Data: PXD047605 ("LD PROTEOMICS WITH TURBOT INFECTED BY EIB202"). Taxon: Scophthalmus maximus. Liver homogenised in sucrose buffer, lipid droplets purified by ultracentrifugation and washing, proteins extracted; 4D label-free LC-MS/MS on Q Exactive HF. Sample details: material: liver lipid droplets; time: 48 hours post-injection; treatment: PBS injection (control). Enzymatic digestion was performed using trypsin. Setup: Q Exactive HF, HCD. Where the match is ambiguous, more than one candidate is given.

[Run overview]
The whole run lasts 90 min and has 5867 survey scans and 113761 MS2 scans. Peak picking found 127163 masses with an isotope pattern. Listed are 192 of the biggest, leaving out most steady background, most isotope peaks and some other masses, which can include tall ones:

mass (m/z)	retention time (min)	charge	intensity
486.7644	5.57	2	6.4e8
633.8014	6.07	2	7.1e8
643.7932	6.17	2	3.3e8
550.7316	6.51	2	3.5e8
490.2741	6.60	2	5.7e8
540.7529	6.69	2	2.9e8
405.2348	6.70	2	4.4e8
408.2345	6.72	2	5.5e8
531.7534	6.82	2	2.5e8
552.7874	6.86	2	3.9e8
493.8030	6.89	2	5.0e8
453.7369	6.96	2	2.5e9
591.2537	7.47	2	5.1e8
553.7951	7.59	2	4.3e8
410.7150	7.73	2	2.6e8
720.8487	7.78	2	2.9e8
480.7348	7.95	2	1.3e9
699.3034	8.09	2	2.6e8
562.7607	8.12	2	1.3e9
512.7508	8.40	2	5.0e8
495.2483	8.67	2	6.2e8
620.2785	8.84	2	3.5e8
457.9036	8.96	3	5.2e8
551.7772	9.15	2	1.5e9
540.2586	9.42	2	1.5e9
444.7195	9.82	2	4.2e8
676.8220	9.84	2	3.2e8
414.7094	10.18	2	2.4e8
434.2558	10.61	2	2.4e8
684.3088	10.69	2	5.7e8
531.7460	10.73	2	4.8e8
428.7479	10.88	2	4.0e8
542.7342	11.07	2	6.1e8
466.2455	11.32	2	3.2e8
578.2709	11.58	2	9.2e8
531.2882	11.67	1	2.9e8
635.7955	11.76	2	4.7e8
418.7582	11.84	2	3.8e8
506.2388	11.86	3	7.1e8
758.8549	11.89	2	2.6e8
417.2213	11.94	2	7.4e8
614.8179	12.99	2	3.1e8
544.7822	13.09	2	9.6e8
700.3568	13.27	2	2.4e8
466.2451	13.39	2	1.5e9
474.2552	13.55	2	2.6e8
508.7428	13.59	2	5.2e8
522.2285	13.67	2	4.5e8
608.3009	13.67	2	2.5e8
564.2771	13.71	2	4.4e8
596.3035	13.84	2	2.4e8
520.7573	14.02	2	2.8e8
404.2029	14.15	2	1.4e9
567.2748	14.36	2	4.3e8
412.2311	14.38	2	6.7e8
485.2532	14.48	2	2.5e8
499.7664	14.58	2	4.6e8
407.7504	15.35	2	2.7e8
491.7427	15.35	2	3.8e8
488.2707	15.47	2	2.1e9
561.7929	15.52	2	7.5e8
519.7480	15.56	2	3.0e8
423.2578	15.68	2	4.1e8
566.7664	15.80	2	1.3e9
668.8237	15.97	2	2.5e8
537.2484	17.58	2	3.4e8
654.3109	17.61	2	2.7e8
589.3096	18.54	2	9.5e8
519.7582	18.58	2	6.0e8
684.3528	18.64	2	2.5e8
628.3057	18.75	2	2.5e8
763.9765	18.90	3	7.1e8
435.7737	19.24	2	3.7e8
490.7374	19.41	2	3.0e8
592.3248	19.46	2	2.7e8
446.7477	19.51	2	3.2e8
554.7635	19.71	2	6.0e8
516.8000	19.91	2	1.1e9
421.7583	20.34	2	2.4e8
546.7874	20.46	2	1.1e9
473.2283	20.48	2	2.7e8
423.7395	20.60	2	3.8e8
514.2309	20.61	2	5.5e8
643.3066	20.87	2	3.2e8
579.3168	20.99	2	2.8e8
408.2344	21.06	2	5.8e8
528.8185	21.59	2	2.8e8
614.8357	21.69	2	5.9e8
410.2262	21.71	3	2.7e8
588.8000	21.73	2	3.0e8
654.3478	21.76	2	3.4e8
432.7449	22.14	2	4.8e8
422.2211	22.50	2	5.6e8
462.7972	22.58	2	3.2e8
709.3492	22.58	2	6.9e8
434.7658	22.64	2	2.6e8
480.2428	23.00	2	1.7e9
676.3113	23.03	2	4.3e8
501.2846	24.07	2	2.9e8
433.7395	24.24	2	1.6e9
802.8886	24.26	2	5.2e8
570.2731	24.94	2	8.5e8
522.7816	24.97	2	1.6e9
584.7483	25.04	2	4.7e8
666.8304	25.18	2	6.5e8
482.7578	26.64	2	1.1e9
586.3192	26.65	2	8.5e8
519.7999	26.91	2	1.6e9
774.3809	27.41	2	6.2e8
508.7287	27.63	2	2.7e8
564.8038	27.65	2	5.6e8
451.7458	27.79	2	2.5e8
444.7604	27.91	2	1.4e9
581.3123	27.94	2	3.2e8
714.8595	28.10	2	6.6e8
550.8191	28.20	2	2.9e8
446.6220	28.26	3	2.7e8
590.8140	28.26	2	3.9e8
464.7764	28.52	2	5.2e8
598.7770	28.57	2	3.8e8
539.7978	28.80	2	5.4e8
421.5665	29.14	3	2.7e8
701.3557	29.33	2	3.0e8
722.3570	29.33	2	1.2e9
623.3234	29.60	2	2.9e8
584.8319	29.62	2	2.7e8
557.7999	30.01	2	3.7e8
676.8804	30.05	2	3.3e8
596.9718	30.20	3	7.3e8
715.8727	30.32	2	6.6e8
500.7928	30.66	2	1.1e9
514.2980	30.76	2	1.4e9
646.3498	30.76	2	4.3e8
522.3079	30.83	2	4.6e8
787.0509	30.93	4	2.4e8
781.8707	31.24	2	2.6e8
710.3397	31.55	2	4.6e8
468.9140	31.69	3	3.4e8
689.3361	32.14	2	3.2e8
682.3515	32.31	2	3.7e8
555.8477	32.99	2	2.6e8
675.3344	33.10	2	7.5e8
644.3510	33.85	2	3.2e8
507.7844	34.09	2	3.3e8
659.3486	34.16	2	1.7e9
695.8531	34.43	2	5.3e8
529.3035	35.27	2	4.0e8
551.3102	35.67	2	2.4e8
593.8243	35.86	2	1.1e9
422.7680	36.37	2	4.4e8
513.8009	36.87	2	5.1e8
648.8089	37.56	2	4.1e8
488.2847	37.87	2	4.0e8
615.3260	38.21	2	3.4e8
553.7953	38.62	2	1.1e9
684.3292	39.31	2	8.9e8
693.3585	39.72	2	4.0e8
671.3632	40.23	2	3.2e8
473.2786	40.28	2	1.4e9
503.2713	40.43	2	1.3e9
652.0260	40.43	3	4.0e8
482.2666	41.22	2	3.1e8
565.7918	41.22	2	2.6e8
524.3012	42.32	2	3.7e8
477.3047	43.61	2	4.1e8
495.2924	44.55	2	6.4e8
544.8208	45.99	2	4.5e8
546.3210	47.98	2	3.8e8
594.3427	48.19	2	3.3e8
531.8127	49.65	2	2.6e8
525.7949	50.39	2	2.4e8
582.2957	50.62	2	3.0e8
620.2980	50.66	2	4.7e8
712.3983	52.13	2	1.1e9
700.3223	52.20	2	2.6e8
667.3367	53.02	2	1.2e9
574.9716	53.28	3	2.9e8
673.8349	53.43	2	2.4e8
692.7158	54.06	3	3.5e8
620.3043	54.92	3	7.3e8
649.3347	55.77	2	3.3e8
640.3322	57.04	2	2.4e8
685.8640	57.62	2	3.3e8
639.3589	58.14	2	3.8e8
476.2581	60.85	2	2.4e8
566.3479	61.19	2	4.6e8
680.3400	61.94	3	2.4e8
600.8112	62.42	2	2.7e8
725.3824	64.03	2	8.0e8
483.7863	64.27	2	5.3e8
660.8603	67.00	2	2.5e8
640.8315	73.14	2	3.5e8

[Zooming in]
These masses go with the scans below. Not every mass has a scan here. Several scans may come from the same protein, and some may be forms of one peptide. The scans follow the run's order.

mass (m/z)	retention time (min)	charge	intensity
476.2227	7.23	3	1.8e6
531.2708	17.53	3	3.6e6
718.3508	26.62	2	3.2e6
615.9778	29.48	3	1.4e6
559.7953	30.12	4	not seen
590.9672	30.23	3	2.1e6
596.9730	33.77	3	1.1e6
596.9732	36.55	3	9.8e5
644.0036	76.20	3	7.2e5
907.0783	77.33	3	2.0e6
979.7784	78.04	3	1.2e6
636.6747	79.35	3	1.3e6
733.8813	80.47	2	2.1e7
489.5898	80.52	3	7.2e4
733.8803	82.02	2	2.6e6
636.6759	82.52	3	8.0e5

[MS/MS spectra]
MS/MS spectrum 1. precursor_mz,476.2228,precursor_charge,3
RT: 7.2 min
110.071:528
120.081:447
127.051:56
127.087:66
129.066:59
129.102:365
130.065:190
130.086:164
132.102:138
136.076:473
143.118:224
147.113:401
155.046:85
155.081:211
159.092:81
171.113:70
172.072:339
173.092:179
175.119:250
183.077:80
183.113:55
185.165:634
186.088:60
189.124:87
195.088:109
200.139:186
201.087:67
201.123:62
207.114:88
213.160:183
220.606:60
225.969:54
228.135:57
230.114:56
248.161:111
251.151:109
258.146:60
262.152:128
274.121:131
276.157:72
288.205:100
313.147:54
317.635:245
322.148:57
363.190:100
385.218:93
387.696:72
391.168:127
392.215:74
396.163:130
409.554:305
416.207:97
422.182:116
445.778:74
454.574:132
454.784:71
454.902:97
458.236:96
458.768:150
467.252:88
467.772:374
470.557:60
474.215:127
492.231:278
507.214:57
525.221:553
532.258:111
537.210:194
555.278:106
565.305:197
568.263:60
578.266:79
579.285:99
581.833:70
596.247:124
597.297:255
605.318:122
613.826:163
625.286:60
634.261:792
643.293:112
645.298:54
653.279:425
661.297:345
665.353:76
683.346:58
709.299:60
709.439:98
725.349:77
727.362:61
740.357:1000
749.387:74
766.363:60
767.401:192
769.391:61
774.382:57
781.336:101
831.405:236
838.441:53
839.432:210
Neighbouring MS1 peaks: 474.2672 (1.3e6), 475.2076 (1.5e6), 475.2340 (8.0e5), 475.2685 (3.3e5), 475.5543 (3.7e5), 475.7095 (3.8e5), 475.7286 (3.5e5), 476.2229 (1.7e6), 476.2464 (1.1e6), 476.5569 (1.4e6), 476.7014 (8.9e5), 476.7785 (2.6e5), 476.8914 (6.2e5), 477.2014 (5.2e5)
Rank 1: HGSWGAGLEM[Oxidation]HTK
P(correct): 99%
Runners-up: n/a
Protein: a variant or close relative of Hcy-binding domain-containing protein (F2P81_014125, A0A6A4SN23)
Fragment matches:
ion	m/z
y1 +K	147.113
y2 +T	248.161
y3 +H	385.218
y4 +M[Oxidation]	532.258
y5 +E	661.297
y6 +L	774.382
y6^2	387.696
y7 +G	831.405
y7^2	416.207
y12^2	645.298
b2 +HG	195.088
b5 +SWG	525.221
b7 +AG	653.279
b8 +L	766.363
y1-18	129.102
y1-17	130.086
y5-64	597.297
y5-18	643.293
y5-18^2	322.148
y7-64	767.401
y8-64	838.441
b5-18	507.214
a7	625.286
int(GAG)	186.088
immonium H	110.071
immonium W	159.092

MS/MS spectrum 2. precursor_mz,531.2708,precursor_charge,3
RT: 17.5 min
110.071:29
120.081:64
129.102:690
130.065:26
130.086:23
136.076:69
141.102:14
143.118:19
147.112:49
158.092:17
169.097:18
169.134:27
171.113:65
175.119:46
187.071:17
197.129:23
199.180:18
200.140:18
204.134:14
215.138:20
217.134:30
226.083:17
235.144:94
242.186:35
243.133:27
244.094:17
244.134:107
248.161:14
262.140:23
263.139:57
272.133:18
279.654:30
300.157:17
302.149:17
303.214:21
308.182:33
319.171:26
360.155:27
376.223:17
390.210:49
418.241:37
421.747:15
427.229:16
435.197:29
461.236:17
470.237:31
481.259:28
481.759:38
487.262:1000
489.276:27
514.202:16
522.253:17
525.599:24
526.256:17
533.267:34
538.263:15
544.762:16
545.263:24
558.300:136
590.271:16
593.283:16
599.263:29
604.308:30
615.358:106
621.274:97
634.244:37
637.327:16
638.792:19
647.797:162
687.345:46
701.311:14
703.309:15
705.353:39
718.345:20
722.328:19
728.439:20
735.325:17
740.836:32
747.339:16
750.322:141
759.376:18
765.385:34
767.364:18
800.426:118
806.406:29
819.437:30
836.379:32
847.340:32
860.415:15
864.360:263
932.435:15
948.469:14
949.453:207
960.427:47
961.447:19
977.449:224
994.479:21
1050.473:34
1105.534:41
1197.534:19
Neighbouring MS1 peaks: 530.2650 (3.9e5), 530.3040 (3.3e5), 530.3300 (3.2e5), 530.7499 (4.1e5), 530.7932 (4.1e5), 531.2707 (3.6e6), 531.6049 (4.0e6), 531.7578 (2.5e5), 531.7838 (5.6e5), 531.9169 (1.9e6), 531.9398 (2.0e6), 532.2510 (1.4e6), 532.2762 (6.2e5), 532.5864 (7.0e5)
Rank 1: RDYWENLKPASGR
P(correct): 99%
Runners-up: n/a
Protein: a variant or close relative of Hcy-binding domain-containing protein (F2P81_014125, A0A6A4SN23)
Fragment matches:
ion	m/z
y1 +R	175.119
y3 +SG	319.171
y4 +A	390.210
y5 +P	487.262
y5^2	244.134
y6 +K	615.358
y6^2	308.182
y7 +L	728.439
y8^2 +N	421.747
y12^2	718.345
b2 +RD	272.133
b3 +Y	435.197
b4 +W	621.274
b5 +E	750.322
b6 +N	864.360
b7 +L	977.449
b8 +K	1105.534
b10^2 +PA	637.327
y1-17	158.092
y3-17	302.149
y5-17	470.237
b6-17	847.340
b7-17	960.427
b8-17^2	544.762
b9-17^2	593.283
a5	722.328
a7	949.453
parent-17^3	525.599
int(PA-28)	141.102
int(PA)	169.097
int(EN-18)	226.083
int(LK)	242.186
int(EN)	244.094
immonium Y	136.076

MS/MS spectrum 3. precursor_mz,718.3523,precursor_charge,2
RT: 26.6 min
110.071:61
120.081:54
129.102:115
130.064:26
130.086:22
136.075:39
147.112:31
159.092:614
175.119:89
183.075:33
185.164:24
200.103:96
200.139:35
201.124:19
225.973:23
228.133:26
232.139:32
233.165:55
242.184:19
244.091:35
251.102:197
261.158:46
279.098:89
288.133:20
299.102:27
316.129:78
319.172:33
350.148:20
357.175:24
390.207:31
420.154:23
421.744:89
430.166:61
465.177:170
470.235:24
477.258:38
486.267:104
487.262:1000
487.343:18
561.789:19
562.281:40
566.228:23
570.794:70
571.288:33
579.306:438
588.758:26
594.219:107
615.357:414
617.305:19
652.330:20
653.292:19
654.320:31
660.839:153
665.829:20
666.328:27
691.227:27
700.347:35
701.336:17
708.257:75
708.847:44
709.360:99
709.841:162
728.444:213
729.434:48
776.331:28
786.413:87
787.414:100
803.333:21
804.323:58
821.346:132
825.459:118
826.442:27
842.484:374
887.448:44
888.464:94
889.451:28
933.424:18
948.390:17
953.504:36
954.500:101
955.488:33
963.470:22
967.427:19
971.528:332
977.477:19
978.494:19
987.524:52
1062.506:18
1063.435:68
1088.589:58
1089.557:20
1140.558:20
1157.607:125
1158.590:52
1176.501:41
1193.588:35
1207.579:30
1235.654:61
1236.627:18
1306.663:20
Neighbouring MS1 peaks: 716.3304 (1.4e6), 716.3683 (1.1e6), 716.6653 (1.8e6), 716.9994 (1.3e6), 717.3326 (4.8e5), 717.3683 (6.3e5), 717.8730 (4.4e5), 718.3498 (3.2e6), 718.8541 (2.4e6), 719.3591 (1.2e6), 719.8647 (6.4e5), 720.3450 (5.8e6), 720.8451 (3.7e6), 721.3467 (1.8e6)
Against scan 2, the neutral mass is about 156.10 Da lighter. Shared peaks include scan 2's y1, y3, y4, y5, y6, y7 and y8^2. Shifted by that mass: scan 2's b3 to 279.098 (b2 here), b4 to 465.177 (b3 here), b5 to 594.219 (b4 here), b6 to 708.257 (b5 here), b7 to 821.346 (b6 here).
Rank 1: DYWENLKPASGR
P(correct): 99%
Runners-up: n/a
Protein: a variant or close relative of Hcy-binding domain-containing protein (F2P81_014125, A0A6A4SN23)
Fragment matches:
ion	m/z
y1 +R	175.119
y2 +G	232.139
y3 +S	319.172
y4 +A	390.207
y5 +P	487.262
y6 +K	615.357
y7 +L	728.444
y8 +N	842.484
y8^2	421.744
y9 +E	971.528
y9^2	486.267
y10 +W	1157.607
y10^2	579.306
y11^2 +Y	660.839
b2 +DY	279.098
b3 +W	465.177
b4 +E	594.219
b5 +N	708.257
b6 +L	821.346
y5-17	470.235
y8-17	825.459
y9-17	954.500
y9-18^2	477.258
y10-17^2	570.794
y11-17^2	652.330
b6-18	803.333
b6-17	804.323
a2	251.102
a4	566.228
parent-17^2	709.841
int(NL-28)	200.139
int(NL)	228.133
int(LK)	242.184
int(EN)	244.091
int(WE-28)	288.133
int(WE)	316.129
int(YW)	350.148
int(ENL)	357.175
immonium Y	136.075
immonium W	159.092

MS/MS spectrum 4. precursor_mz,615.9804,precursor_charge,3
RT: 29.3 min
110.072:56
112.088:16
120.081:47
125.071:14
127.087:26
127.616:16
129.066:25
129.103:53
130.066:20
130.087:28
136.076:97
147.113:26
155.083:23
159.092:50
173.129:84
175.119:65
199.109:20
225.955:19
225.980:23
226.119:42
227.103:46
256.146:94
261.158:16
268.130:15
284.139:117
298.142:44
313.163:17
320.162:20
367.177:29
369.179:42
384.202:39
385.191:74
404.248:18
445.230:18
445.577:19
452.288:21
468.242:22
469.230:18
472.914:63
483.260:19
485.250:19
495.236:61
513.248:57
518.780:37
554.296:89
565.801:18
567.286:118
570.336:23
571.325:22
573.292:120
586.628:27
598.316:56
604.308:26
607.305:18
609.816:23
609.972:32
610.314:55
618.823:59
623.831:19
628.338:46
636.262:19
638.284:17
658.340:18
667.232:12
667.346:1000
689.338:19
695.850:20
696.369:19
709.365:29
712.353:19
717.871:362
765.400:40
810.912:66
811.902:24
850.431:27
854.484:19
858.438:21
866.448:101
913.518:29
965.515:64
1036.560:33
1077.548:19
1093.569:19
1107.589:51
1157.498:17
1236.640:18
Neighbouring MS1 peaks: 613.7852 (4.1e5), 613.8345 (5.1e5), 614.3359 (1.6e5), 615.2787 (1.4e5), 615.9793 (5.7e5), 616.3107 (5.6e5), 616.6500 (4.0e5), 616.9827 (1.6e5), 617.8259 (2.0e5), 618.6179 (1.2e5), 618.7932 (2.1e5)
Rank 1: AGPWTPEAAVTH[Carbamidomethyl]PEAVR
P(correct): 45%
Runners-up: AGPWTPEAAVTHPE[Carbamidomethyl]AVR (confidence 30%)
Too few site-determining ions to place the modification firmly.
Protein: Hcy-binding domain-containing protein (F2P81_014125, A0A6A4SN23), if the peptide is right
Fragment matches for the first candidate:
ion	m/z
y1 +R	175.119
y5	571.325
y6 +H[Carbamidomethyl]	765.400
y7 +T	866.448
y8 +V	965.515
y8^2	483.260
y9 +A	1036.560
y9^2	518.780
y10 +A	1107.589
y10^2	554.296
y11 +E	1236.640
y11^2	618.823
y12^2 +P	667.346
y13^2 +T	717.871
y14^2 +W	810.912
y15^3 +P	573.292
b2 +AG	129.066
b3 +P	226.119
b5 +WT	513.248
y11-18^2	609.816
y12-18^2	658.340
y13-17^2	709.365
y15-18^2	850.431
b5-18	495.236
a5	485.250
parent-18^3	609.972
int(GP-28)	127.087
int(GP)	155.083
int(TP)	199.109
int(PE)	227.103
int(PW-28)	256.146
int(PW)	284.139
int(PEA)	298.142
int(PEAA)	369.179
int(PEAAV)	468.242
immonium H	110.072
immonium R-17	112.088
immonium W	159.092

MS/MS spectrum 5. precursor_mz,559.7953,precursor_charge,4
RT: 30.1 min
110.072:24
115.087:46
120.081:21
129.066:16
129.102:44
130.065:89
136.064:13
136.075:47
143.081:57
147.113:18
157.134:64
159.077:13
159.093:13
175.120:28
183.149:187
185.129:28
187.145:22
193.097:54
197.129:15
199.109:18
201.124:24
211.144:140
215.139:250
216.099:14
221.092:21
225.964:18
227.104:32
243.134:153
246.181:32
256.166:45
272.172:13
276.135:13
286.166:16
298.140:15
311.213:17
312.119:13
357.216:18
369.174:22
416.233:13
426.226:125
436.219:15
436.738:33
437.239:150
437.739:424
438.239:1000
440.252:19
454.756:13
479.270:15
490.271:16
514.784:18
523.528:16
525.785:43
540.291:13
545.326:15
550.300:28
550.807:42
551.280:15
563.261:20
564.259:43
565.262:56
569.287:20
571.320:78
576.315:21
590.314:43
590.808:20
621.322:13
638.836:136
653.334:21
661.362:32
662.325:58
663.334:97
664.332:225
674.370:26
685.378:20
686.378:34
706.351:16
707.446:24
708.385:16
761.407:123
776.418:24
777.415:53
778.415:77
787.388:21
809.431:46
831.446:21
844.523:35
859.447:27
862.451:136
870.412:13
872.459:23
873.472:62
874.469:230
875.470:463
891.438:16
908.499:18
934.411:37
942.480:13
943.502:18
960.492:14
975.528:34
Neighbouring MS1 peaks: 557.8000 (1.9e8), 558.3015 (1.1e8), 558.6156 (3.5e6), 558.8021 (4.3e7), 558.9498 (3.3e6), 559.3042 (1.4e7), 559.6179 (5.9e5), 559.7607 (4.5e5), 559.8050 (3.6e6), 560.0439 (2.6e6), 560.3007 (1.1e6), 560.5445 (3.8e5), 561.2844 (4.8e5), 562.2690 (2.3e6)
Rank 1: GYVKAGPWTPEAAVTHPEAVR
P(correct): 90%
Runners-up: n/a
Protein: Hcy-binding domain-containing protein (F2P81_014125, A0A6A4SN23)
Fragment matches:
ion	m/z
y1 +R	175.120
y5	571.320
y5^2	286.166
y6 +H	708.385
y7 +T	809.431
y8 +V	908.499
y8^2	454.756
y9^2 +A	490.271
y10^2 +A	525.785
y11^2 +E	590.314
y12^2 +P	638.836
y12^3	426.226
b2 +GY	221.092
b6	576.315
b8 +PW	859.447
b9 +T	960.492
b9-18	942.480
a2	193.097
immonium H	110.072
immonium Y	136.075
immonium W	159.093

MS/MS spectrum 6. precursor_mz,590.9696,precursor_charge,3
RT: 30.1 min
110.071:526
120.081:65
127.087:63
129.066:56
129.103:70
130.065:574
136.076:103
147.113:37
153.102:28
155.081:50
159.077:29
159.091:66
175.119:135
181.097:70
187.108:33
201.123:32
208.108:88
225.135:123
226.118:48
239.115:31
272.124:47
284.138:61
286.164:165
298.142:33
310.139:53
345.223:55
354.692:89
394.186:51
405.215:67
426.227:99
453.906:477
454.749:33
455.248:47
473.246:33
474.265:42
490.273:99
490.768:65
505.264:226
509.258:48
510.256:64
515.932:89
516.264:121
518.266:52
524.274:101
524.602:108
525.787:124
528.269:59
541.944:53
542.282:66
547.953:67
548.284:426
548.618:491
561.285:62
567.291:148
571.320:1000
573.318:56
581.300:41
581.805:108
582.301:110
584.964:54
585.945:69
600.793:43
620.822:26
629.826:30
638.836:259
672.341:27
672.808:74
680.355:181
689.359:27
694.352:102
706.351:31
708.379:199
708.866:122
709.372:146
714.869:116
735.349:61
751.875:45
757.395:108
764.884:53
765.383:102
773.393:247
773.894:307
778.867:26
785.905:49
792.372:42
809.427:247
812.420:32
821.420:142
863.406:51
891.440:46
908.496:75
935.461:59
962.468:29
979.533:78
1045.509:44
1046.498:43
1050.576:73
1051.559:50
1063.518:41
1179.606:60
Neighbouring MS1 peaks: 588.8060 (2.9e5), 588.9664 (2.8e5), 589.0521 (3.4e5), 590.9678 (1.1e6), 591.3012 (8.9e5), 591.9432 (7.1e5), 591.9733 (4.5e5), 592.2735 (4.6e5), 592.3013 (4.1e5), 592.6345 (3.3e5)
Against scan 5, this peptide measures about 465.27 Da lighter. The peaks in common include that scan's y5^2, y6, y7, y8, y8^2, y9^2, y10^2 and y12^2.
Rank 1: AGPWT[Dehydrated]PEAAVTHPEAVR
P(correct): 85%
Runners-up: n/a
Protein: Hcy-binding domain-containing protein (F2P81_014125, A0A6A4SN23)
Fragment matches:
ion	m/z
y1 +R	175.119
y3 +AV	345.223
y4 +E	474.265
y5 +P	571.320
y5^2	286.164
y6 +H	708.379
y6^2	354.692
y7 +T	809.427
y7^2	405.215
y8 +V	908.496
y8^2	454.749
y9 +A	979.533
y9^2	490.273
y10 +A	1050.576
y10^2	525.787
y11 +E	1179.606
y12^2 +P	638.836
y13^2 +T[Dehydrated]	680.355
y14^2 +W	773.393
y14^3	515.932
y15^3 +P	548.284
y16^3 +G	567.291
b2 +AG	129.066
b3 +P	226.118
b8	792.372
b9 +A	863.406
b10 +V	962.468
b11 +T	1063.518
b12^2 +H	600.793
y11-18^2	581.300
y12-18^2	629.826
y14-17^2	764.884
b3-18	208.108
b4-18	394.186
b11-18	1045.509
parent-18^3	584.964
int(GP-28)	127.087
int(T[Dehydrated]P-28)	153.102
int(GP)	155.081
int(T[Dehydrated]P)	181.097
int(VT)	201.123
int(TH)	239.115
int(EAA)	272.124
int(PW)	284.138
int(PEA)	298.142
int(T[Dehydrated]PE)	310.139
immonium H	110.071
immonium W	159.091
y14^3 isotope	516.264
y15^3 isotope	548.618
y14^2 isotope	773.894

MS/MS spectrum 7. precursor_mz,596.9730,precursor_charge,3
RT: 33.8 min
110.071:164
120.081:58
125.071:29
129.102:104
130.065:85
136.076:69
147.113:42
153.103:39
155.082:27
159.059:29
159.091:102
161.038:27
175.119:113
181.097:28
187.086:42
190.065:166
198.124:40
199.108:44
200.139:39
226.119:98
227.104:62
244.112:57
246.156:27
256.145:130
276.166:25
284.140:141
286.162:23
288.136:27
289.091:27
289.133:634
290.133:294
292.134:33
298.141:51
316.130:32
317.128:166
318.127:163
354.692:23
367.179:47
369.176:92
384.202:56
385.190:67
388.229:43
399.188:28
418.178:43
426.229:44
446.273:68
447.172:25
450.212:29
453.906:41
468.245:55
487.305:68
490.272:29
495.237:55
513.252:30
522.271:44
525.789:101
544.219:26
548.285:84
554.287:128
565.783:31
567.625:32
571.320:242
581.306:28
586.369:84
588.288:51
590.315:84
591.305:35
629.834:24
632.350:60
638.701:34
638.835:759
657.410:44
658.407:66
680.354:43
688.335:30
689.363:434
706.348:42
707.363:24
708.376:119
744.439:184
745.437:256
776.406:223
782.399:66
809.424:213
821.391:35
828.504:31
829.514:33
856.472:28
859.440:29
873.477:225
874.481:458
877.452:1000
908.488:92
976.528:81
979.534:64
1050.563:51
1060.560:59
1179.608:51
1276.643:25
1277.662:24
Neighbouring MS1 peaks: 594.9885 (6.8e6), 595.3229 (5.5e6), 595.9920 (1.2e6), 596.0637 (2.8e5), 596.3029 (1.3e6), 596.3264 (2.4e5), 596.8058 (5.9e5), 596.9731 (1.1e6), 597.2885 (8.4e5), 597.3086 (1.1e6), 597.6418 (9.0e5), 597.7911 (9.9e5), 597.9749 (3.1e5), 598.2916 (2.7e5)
Compared with scan 6, the neutral mass is about 18.01 Da heavier. The peaks in common include that scan's y7, y8, y9, y9^2, y10, y10^2, y11 and y12^2. Moved by the same mass, divided by the ion's charge: scan 6's y13^2 to 689.363, y14^2 to 782.399.
Rank 1: AGPWTPEAAVTHPEAVR
P(correct): 99%
Runners-up: n/a
Protein: Hcy-binding domain-containing protein (F2P81_014125, A0A6A4SN23)
Fragment matches:
ion	m/z
y1 +R	175.119
y5	571.320
y5^2	286.162
y6 +H	708.376
y6^2	354.692
y7 +T	809.424
y8 +V	908.488
y9 +A	979.534
y9^2	490.272
y10 +A	1050.563
y10^2	525.789
y11 +E	1179.608
y11^2	590.315
y12 +P	1276.643
y12^2	638.835
y13^2 +T	689.363
y14^2 +W	782.399
y16^2 +GP	859.440
b3 +AGP	226.119
b5 +WT	513.252
y5-17	554.287
y11-18^2	581.306
y12-18^2	629.834
y13-18^2	680.354
b5-18	495.237
a3	198.124
parent-17^3	591.305
int(PEA)	298.141
int(PWT-18)	367.179
int(PEAA)	369.176
int(PWT)	385.190
int(TPEA)	399.188
int(PEAAV)	468.245
immonium H	110.071
immonium W	159.091
Apparently also in the isolation window: MWESAVVAAAR/2 at m/z 595.80, with y2 246.156, b2 318.127, y4 388.229, b3 447.172, y6 586.369, y8 744.439, y9 873.477

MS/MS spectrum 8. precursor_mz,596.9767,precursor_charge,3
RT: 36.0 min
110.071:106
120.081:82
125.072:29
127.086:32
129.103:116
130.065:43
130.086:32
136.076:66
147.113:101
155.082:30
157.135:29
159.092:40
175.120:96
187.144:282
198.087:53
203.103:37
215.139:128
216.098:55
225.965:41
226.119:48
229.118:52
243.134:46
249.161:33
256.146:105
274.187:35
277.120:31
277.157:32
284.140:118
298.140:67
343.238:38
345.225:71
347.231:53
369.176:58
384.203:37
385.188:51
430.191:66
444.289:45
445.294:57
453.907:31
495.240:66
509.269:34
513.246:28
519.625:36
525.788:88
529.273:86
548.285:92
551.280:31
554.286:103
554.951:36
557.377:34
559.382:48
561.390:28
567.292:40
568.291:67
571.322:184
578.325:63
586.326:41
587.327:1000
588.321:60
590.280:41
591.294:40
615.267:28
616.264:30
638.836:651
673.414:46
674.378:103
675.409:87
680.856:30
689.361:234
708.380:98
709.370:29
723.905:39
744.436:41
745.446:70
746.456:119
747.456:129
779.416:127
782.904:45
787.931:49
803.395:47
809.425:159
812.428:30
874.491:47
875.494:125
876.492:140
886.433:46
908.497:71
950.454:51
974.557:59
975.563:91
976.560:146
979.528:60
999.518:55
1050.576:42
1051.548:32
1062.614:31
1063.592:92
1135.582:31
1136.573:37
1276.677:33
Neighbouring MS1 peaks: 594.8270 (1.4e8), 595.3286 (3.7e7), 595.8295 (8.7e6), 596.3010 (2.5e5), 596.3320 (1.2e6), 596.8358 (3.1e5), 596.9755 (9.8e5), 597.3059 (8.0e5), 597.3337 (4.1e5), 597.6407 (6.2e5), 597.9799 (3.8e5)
The same precursor as scan 7, but 2 min later. The peaks in common include scan 7's y6, y7, y8, y9, y10, y10^2, y12^2 and y13^2.
Rank 1: AGPWTPEAAVTHPEAVR
P(correct): 90%
Runners-up: n/a
Protein: Hcy-binding domain-containing protein (F2P81_014125, A0A6A4SN23)
Fragment matches:
ion	m/z
y1 +R	175.120
y2 +V	274.187
y3 +A	345.225
y5 +PE	571.322
y6 +H	708.380
y7 +T	809.425
y8 +V	908.497
y9 +A	979.528
y10 +A	1050.576
y10^2	525.788
y12 +PE	1276.677
y12^2	638.836
y13^2 +T	689.361
y15^3 +PW	554.286
b3 +AGP	226.119
b5 +WT	513.246
y5-18^2	277.157
y13-17^2	680.856
b5-18	495.240
parent-17^3	591.294
int(PEA)	298.140
int(PEAA)	369.176
int(PWT)	385.188
immonium H	110.071
immonium W	159.092

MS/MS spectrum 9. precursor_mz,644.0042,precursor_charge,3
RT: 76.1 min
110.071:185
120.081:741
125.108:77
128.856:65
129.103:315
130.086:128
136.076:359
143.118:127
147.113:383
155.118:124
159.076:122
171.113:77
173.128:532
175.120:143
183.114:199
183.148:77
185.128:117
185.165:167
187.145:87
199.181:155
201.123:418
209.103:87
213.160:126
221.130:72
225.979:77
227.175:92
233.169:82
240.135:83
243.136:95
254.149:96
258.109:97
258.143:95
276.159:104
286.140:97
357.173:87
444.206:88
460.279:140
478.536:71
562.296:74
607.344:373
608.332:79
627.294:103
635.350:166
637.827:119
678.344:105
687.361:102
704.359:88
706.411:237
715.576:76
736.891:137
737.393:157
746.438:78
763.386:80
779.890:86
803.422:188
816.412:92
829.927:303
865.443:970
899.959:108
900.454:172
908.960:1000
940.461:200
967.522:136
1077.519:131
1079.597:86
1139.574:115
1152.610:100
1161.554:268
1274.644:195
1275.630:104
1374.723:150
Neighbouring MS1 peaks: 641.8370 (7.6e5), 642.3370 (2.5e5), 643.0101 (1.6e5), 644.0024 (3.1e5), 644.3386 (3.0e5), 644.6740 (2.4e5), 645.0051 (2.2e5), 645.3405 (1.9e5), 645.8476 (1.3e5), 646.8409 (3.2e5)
Rank 1: LSAGEVVIGDGGFVFALEK with a sodium ion in place of a proton (+21.982 Da); the site is not settled
P(correct): 90%
Runners-up: n/a
Protein: Hcy-binding domain-containing protein (F2P81_014125, A0A6A4SN23)
Fragment matches:
ion	m/z
y1 +K	147.113
y2 +E	276.159
y4 +AL	460.279
y5 +F	607.344
y6 +V	706.411
y9 +GGF	967.522
y11 +GD[Cation:Na]	1161.554
y12 +I	1274.644
y12^2	637.827
y13^2 +V	687.361
y14^2 +V	736.891
y16^2 +GE	829.927
y17^2 +A	865.443
y18^2 +S	908.960
b2 +LS	201.123
b12	1077.519
y1-18	129.103
y1-17	130.086
y2-18	258.143
y13-18^2	678.344
y18-18^2	899.959
y18-17^2	900.454
b2-18	183.114
b3-18	254.149
a2	173.128
int(IG-28)	143.118
int(SA)	159.076
int(IG)	171.113
int(AL)	185.128
int(VI-28)	185.165
int(VI)	213.160
int(AGE)	258.109
int(GEV)	286.140
immonium F	120.081
y14^2 isotope	737.393

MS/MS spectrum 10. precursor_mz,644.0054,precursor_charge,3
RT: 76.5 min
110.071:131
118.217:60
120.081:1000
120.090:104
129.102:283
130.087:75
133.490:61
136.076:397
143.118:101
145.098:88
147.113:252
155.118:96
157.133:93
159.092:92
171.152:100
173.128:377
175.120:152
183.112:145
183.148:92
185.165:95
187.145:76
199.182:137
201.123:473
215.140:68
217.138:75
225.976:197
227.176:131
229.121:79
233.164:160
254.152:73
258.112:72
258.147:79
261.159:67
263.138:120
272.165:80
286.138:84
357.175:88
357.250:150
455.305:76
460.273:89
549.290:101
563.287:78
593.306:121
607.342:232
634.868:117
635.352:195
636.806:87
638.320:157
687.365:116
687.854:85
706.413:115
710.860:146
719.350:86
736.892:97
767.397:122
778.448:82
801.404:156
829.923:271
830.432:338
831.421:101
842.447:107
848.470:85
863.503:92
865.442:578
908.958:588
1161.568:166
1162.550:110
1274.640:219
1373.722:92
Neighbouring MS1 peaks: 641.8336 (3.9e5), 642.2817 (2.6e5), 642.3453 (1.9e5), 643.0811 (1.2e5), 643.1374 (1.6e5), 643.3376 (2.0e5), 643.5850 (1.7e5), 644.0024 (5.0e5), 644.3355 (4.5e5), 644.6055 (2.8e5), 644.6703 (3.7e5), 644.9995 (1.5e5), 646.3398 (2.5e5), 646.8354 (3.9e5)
Same precursor as scan 9 and at about the same time. Recurring here: scan 9's y6, y11, y12, y13^2, y14^2, y16^2, y17^2 and y18^2.
Rank 1: LSAGEVVIGDGGFVFALEK with a sodium ion in place of a proton (+21.982 Da) (unlocalised)
P(correct): 90%
Runners-up: n/a
Protein: Hcy-binding domain-containing protein (F2P81_014125, A0A6A4SN23)
Fragment matches:
ion	m/z
y1 +K	147.113
y4 +ALE	460.273
y5 +F	607.342
y6 +V	706.413
y11	1161.568
y12 +I	1274.640
y13 +V	1373.722
y13^2	687.365
y14^2 +V	736.892
y15^2 +E	801.404
y16^2 +G	829.923
y17^2 +A	865.442
y18^2 +S	908.958
b2 +LS	201.123
b3 +A	272.165
y1-18	129.102
y1-17	130.087
y2-18	258.147
b2-18	183.112
b3-18	254.152
a2	173.128
parent-17^3	638.320
int(EV)	229.121
int(GEV)	286.138
int(AGEV)	357.175
immonium F	120.081
y16^2 isotope	830.432

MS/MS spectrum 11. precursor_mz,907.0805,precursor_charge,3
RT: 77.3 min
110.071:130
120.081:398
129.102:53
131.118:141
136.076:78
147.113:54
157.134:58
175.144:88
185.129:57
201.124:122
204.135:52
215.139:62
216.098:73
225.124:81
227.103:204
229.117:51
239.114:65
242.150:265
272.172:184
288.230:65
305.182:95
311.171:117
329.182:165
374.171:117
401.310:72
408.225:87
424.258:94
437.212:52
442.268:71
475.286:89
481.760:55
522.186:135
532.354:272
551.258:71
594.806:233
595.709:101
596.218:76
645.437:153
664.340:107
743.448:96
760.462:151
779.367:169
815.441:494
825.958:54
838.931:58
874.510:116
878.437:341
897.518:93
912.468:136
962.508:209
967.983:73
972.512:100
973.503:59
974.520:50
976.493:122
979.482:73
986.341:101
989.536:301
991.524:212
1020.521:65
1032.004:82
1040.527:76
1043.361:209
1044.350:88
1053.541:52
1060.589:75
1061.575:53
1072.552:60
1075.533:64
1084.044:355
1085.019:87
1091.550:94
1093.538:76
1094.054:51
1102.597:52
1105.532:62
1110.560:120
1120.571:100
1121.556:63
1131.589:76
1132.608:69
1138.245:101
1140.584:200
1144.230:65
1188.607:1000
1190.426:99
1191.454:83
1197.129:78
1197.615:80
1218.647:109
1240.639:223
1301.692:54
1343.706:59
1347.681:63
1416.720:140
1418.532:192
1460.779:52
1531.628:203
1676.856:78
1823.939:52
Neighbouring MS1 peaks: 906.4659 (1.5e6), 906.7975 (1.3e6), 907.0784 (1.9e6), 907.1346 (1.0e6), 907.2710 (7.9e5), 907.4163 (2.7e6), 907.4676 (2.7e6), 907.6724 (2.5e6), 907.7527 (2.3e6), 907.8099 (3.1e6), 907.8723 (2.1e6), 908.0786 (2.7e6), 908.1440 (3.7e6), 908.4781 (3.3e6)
Rank 1: HTPDC[Carbamidomethyl]SC[Carbamidomethyl]QGFIDLPEFPFGLEPR
P(correct): 99%
Runners-up: n/a
Protein: a variant or close relative of Hcy-binding domain-containing protein (F2P81_014125, A0A6A4SN23)
Fragment matches:
ion	m/z
y2 +PR	272.172
y7	815.441
y7^2	408.225
y8 +F	962.508
y8^2	481.760
y9 +E	1091.550
y10 +P	1188.607
y10^2	594.806
y11 +L	1301.692
y12 +D	1416.720
y14 +FI	1676.856
y14^2	838.931
b2 +HT	239.114
b8	986.341
b9 +G	1043.361
b9^2	522.186
b10 +F	1190.426
b12 +ID	1418.532
b13 +L	1531.628
int(PEF)	374.171
immonium H	110.071
immonium F	120.081

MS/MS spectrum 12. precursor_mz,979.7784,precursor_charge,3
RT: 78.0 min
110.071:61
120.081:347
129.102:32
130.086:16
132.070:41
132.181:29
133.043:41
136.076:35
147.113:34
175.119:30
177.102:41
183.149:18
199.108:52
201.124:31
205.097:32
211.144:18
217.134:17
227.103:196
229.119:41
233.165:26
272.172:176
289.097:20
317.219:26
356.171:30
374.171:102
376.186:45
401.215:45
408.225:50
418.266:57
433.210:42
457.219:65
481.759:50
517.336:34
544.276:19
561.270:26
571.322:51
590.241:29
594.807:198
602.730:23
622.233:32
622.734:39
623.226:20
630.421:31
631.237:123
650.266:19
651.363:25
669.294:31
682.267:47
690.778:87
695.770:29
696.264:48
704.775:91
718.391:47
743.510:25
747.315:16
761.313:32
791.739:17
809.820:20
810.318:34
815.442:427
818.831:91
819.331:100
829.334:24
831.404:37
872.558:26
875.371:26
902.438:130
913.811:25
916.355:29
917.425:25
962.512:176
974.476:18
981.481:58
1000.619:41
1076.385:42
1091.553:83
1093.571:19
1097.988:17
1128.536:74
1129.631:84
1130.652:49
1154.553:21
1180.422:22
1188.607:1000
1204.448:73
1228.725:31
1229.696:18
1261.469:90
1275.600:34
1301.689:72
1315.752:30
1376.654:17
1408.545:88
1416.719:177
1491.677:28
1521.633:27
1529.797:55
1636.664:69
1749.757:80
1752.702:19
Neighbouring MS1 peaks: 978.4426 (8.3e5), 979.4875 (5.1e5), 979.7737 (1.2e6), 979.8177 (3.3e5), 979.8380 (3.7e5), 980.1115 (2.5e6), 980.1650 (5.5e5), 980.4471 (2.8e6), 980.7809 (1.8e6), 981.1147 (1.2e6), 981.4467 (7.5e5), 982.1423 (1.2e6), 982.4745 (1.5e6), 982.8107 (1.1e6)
Compared with scan 11, this peptide measures about 218.09 Da heavier. Shared peaks include scan 11's y7^2, y8, y8^2, y9, y10, y10^2, y11 and y12. Moved by the same mass, divided by the ion's charge: that scan's b2 to 457.219 (b4 here), b8 to 1204.448 (b10 here), b9 to 1261.469 (b11 here), b9^2 to 631.237 (b11^2 here), b10 to 1408.545 (b12 here).
Rank 1: AFHTPDC[Carbamidomethyl]SC[Carbamidomethyl]QGFIDLPEFPFGLEPR
P(correct): 99%
Runners-up: n/a
Protein: a variant or close relative of Hcy-binding domain-containing protein (F2P81_014125, A0A6A4SN23)
Fragment matches:
ion	m/z
y1 +R	175.119
y2 +P	272.172
y3 +E	401.215
y5 +GL	571.322
y6 +F	718.391
y7 +P	815.442
y7^2	408.225
y8 +F	962.512
y8^2	481.759
y9 +E	1091.553
y10 +P	1188.607
y10^2	594.807
y11 +L	1301.689
y12 +D	1416.719
y13 +I	1529.797
b3 +AFH	356.171
b4 +T	457.219
b6 +PD	669.294
b7 +C[Carbamidomethyl]	829.334
b8 +S	916.355
b9 +C[Carbamidomethyl]	1076.385
b10 +Q	1204.448
b10^2	602.730
b11 +G	1261.469
b11^2	631.237
b12 +F	1408.545
b12^2	704.775
b13 +I	1521.633
b13^2	761.313
b14 +D	1636.664
b14^2	818.831
b15 +L	1749.757
b15^2	875.371
b11-18^2	622.233
b11-17^2	622.734
b12-18^2	695.770
b12-17^2	696.264
b14-18^2	809.820
b14-17^2	810.318
int(GF-28)	177.102
int(LP-28)	183.149
int(TP)	199.108
int(ID-28)	201.124
int(GF)	205.097
int(LP)	211.144
int(PE)	227.103
int(ID)	229.119
int(C[Carbamidomethyl]Q)	289.097
int(PEF)	374.171
int(FID)	376.186
int(GFID)	433.210
int(PFGLE)	544.276
immonium H	110.071
immonium F	120.081
immonium C(cam)	133.043
b14^2 isotope	819.331

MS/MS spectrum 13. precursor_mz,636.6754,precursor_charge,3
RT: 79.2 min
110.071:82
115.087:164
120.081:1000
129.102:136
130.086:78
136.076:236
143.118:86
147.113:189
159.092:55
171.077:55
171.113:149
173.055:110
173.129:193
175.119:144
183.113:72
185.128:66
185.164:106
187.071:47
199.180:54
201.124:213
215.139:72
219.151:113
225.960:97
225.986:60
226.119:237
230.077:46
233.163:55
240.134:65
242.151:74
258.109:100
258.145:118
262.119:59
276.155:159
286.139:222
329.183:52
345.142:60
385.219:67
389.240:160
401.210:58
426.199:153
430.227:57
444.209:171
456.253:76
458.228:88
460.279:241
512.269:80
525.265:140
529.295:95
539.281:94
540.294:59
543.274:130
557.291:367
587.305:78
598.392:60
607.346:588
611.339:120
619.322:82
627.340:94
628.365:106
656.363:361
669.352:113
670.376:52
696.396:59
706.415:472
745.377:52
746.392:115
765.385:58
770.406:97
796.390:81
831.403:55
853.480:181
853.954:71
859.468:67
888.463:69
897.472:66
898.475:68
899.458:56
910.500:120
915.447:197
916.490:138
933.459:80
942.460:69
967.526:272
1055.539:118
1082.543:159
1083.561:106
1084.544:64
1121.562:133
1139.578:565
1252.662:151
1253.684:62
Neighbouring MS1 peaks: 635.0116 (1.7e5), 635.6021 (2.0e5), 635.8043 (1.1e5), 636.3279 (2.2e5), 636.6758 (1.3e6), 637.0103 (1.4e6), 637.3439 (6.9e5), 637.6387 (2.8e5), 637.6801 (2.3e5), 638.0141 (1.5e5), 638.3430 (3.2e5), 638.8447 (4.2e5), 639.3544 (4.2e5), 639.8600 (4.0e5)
Compared with scan 9, the neutral mass is about 21.99 Da lighter. Recurring here: that scan's b2, y1, y2, y4, y5, y6 and y9. Shifted by that mass: scan 9's b12 to 1055.539, y11 to 1139.578, y12 to 1252.662.
Rank 1: LSAGEVVIGDGGFVFALEK
P(correct): 99%
Runners-up: n/a
Protein: Hcy-binding domain-containing protein (F2P81_014125, A0A6A4SN23)
Fragment matches:
ion	m/z
y1 +K	147.113
y2 +E	276.155
y3 +L	389.240
y4 +A	460.279
y5 +F	607.346
y6 +V	706.415
y7 +F	853.480
y8 +G	910.500
y9 +G	967.526
y11 +GD	1139.578
y12 +I	1252.662
b2 +LS	201.124
b4 +AG	329.183
b5 +E	458.228
b6 +V	557.291
b7 +V	656.363
b12	1055.539
y1-18	129.102
y1-17	130.086
y2-18	258.145
y11-18	1121.562
b2-18	183.113
b6-18	539.281
a2	173.129
a5	430.227
a6	529.295
a7	628.365
int(IG-28)	143.118
int(IG)	171.113
int(GD)	173.055
int(AL)	185.128
int(GE)	187.071
int(GDG)	230.077
int(AGE)	258.109
int(GGF)	262.119
int(GEV)	286.139
int(SAGE)	345.142
immonium F	120.081

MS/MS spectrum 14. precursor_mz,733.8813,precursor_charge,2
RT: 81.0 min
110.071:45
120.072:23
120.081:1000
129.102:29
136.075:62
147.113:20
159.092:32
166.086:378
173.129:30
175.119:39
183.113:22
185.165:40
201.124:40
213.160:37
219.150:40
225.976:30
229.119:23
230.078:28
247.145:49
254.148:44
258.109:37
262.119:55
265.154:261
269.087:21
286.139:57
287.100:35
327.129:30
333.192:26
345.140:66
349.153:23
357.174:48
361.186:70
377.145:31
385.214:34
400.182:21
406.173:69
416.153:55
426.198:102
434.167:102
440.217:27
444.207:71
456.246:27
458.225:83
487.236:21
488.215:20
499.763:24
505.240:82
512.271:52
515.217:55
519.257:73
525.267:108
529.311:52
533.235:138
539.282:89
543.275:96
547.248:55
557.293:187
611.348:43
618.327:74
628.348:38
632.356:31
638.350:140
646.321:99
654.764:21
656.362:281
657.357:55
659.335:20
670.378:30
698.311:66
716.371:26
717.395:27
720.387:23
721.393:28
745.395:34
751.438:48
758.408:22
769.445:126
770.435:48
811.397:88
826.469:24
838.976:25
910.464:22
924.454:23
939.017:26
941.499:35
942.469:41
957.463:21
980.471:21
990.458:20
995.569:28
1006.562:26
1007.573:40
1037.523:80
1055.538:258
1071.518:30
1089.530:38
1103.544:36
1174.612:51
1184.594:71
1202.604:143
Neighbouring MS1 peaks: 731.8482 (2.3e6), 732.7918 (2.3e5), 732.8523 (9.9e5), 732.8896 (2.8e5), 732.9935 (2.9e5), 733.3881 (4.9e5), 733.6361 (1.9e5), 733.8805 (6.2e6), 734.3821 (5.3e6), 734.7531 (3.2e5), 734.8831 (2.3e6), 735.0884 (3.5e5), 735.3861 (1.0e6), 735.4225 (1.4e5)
Compared with scan 13, the neutral mass is about 441.26 Da lighter. Shared peaks include scan 13's b2, b5, b6, b7 and b12. Shifted by that mass: that scan's y5 to 166.086 (y1 here), y6 to 265.154 (y2 here), y11 to 698.311 (y7 here), y12 to 811.397 (y8 here).
Rank 1: LSAGEVVIGDGGFVF
P(correct): 99%
Runners-up: n/a
Protein: Hcy-binding domain-containing protein (F2P81_014125, A0A6A4SN23)
Fragment matches:
ion	m/z
y1 +F	166.086
y2 +V	265.154
y7	698.311
y8 +I	811.397
y9 +V	910.464
b2 +LS	201.124
b5 +AGE	458.225
b6 +V	557.293
b7 +V	656.362
b8 +I	769.445
b9 +G	826.469
b10 +D	941.499
b12 +GG	1055.538
b13 +F	1202.604
y2-18	247.145
b2-18	183.113
b3-18	254.148
b5-18	440.217
b6-18	539.282
b7-18	638.350
b8-18	751.438
b12-18	1037.523
b13-18	1184.594
a2	173.129
a13	1174.612
int(VI-28)	185.165
int(VI)	213.160
int(EV)	229.119
int(GDG)	230.078
int(AGE)	258.109
int(GGF)	262.119
int(GEV)	286.139
int(GDGG)	287.100
int(SAGE)	345.140
int(AGEV)	357.174
int(GGFV)	361.186
int(DGGF)	377.145
immonium F	120.081

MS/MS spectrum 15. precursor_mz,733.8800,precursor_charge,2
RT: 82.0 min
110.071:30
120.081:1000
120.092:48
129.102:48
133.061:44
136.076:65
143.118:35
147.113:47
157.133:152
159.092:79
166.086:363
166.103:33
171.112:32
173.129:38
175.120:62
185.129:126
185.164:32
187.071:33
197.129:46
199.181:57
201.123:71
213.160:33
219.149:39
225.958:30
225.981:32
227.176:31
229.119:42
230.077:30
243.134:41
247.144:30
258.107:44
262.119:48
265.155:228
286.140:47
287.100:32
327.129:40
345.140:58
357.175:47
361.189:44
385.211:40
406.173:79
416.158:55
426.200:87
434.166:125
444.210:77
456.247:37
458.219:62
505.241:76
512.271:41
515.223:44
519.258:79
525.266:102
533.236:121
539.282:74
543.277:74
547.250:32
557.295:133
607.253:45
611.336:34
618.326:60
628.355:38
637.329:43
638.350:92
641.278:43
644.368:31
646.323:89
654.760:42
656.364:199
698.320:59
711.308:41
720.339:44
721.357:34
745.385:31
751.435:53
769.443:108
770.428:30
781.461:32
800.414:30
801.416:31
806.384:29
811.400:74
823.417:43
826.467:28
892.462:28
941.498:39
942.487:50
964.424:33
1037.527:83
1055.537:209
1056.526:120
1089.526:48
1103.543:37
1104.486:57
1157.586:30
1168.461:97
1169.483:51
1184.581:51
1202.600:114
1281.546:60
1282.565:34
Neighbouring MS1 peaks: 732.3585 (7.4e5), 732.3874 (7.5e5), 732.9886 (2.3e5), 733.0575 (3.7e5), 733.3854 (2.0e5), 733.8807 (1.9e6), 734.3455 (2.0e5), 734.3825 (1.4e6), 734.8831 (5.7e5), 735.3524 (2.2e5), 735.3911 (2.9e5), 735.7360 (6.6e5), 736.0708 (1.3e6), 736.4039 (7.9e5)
The same precursor as scan 14. The peaks in common include that scan's b9, b10, b12, b13, y1, y2, y7 and y8.
Rank 1: LSAGEVVIGDGGFVF
P(correct): 99%
Runners-up: n/a
Protein: Hcy-binding domain-containing protein (F2P81_014125, A0A6A4SN23)
Fragment matches:
ion	m/z
y1 +F	166.086
y2 +V	265.155
y7	698.320
y8 +I	811.400
b2 +LS	201.123
b5 +AGE	458.219
b6 +V	557.295
b7 +V	656.364
b8 +I	769.443
b9 +G	826.467
b10 +D	941.498
b12 +GG	1055.537
b13 +F	1202.600
y2-18	247.144
y9-18	892.462
b6-18	539.282
b7-18	638.350
b8-18	751.435
b12-18	1037.527
b13-18	1184.581
a2	173.129
int(IG-28)	143.118
int(IG)	171.112
int(VI-28)	185.164
int(GE)	187.071
int(VI)	213.160
int(EV)	229.119
int(GDG)	230.077
int(AGE)	258.107
int(GGF)	262.119
int(GEV)	286.140
int(GDGG)	287.100
int(SAGE)	345.140
int(AGEV)	357.175
int(GGFV)	361.189
int(GEVV)	385.211
immonium F	120.081

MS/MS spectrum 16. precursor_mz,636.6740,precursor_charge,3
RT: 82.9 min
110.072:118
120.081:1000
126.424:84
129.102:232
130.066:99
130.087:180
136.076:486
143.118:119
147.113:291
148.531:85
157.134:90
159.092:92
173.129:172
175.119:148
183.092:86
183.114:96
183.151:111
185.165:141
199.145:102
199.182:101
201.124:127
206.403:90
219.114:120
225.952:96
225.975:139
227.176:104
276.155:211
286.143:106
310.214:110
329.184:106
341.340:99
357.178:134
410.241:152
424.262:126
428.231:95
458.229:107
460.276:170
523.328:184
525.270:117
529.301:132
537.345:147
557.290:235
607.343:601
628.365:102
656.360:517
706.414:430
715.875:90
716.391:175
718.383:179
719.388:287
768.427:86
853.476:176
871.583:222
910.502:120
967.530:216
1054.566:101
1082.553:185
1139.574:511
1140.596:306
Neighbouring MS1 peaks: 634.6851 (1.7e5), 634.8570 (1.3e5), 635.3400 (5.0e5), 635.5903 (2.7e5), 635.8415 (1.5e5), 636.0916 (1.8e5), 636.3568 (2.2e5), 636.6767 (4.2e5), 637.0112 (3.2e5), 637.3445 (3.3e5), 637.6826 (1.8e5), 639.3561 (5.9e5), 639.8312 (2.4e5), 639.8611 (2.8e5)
The same precursor as scan 13, but 4 min later. The peaks in common include that scan's y2, y4, y5, y6, y7, y8, y9 and y11.
Rank 1: LSAGEVVIGDGGFVFALEK
P(correct): 99%
Runners-up: n/a
Protein: Hcy-binding domain-containing protein (F2P81_014125, A0A6A4SN23)
Fragment matches:
ion	m/z
y1 +K	147.113
y2 +E	276.155
y4 +AL	460.276
y5 +F	607.343
y6 +V	706.414
y7 +F	853.476
y8 +G	910.502
y9 +G	967.530
y10 +D	1082.553
y11 +G	1139.574
b2 +LS	201.124
b4 +AG	329.184
b5 +E	458.229
b6 +V	557.290
b7 +V	656.360
y1-18	129.102
y1-17	130.087
y2-17^2	130.066
b2-18	183.114
a2	173.129
a6	529.301
a7	628.365
int(VV)	199.145
int(FA)	219.114
int(GEV)	286.143
int(AGEV)	357.178
immonium F	120.081

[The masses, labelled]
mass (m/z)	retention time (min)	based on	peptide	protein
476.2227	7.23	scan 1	HGSWGAGLEM[Oxidation]HTK	a variant or close relative of Hcy-binding domain-containing protein (A0A6A4SN23)
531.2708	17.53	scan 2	RDYWENLKPASGR	a variant or close relative of Hcy-binding domain-containing protein (A0A6A4SN23)
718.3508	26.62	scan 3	DYWENLKPASGR	a variant or close relative of Hcy-binding domain-containing protein (A0A6A4SN23)
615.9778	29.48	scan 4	AGPWTPEAAVTH[Carbamidomethyl]PEAVR (only a guess)	Hcy-binding domain-containing protein (A0A6A4SN23), if the peptide is right
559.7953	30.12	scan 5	GYVKAGPWTPEAAVTHPEAVR	Hcy-binding domain-containing protein (A0A6A4SN23)
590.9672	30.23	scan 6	AGPWT[Dehydrated]PEAAVTHPEAVR	Hcy-binding domain-containing protein (A0A6A4SN23)
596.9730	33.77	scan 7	AGPWTPEAAVTHPEAVR	Hcy-binding domain-containing protein (A0A6A4SN23)
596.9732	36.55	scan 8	AGPWTPEAAVTHPEAVR	Hcy-binding domain-containing protein (A0A6A4SN23)
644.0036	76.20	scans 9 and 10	LSAGEVVIGDGGFVFALEK, carrying a sodium ion in place of a proton (+21.982 Da) at an undetermined site	Hcy-binding domain-containing protein (A0A6A4SN23)
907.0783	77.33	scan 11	HTPDC[Carbamidomethyl]SC[Carbamidomethyl]QGFIDLPEFPFGLEPR	a variant or close relative of Hcy-binding domain-containing protein (A0A6A4SN23)
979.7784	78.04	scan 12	AFHTPDC[Carbamidomethyl]SC[Carbamidomethyl]QGFIDLPEFPFGLEPR	a variant or close relative of Hcy-binding domain-containing protein (A0A6A4SN23)
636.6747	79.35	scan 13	LSAGEVVIGDGGFVFALEK	Hcy-binding domain-containing protein (A0A6A4SN23)
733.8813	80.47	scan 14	LSAGEVVIGDGGFVF	Hcy-binding domain-containing protein (A0A6A4SN23)
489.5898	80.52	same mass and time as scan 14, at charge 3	LSAGEVVIGDGGFVF	Hcy-binding domain-containing protein (A0A6A4SN23)
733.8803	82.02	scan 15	LSAGEVVIGDGGFVF	Hcy-binding domain-containing protein (A0A6A4SN23)
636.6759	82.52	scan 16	LSAGEVVIGDGGFVFALEK	Hcy-binding domain-containing protein (A0A6A4SN23)

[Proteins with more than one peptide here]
- Scans 1, 2, 3, 5, 6, 7, 8, 9, 10, 11, 12, 13, 14, 15 and 16: 9 peptides of Hcy-binding domain-containing protein (F2P81_014125, A0A6A4SN23) or of its close relatives. Scan 4 may belong here too.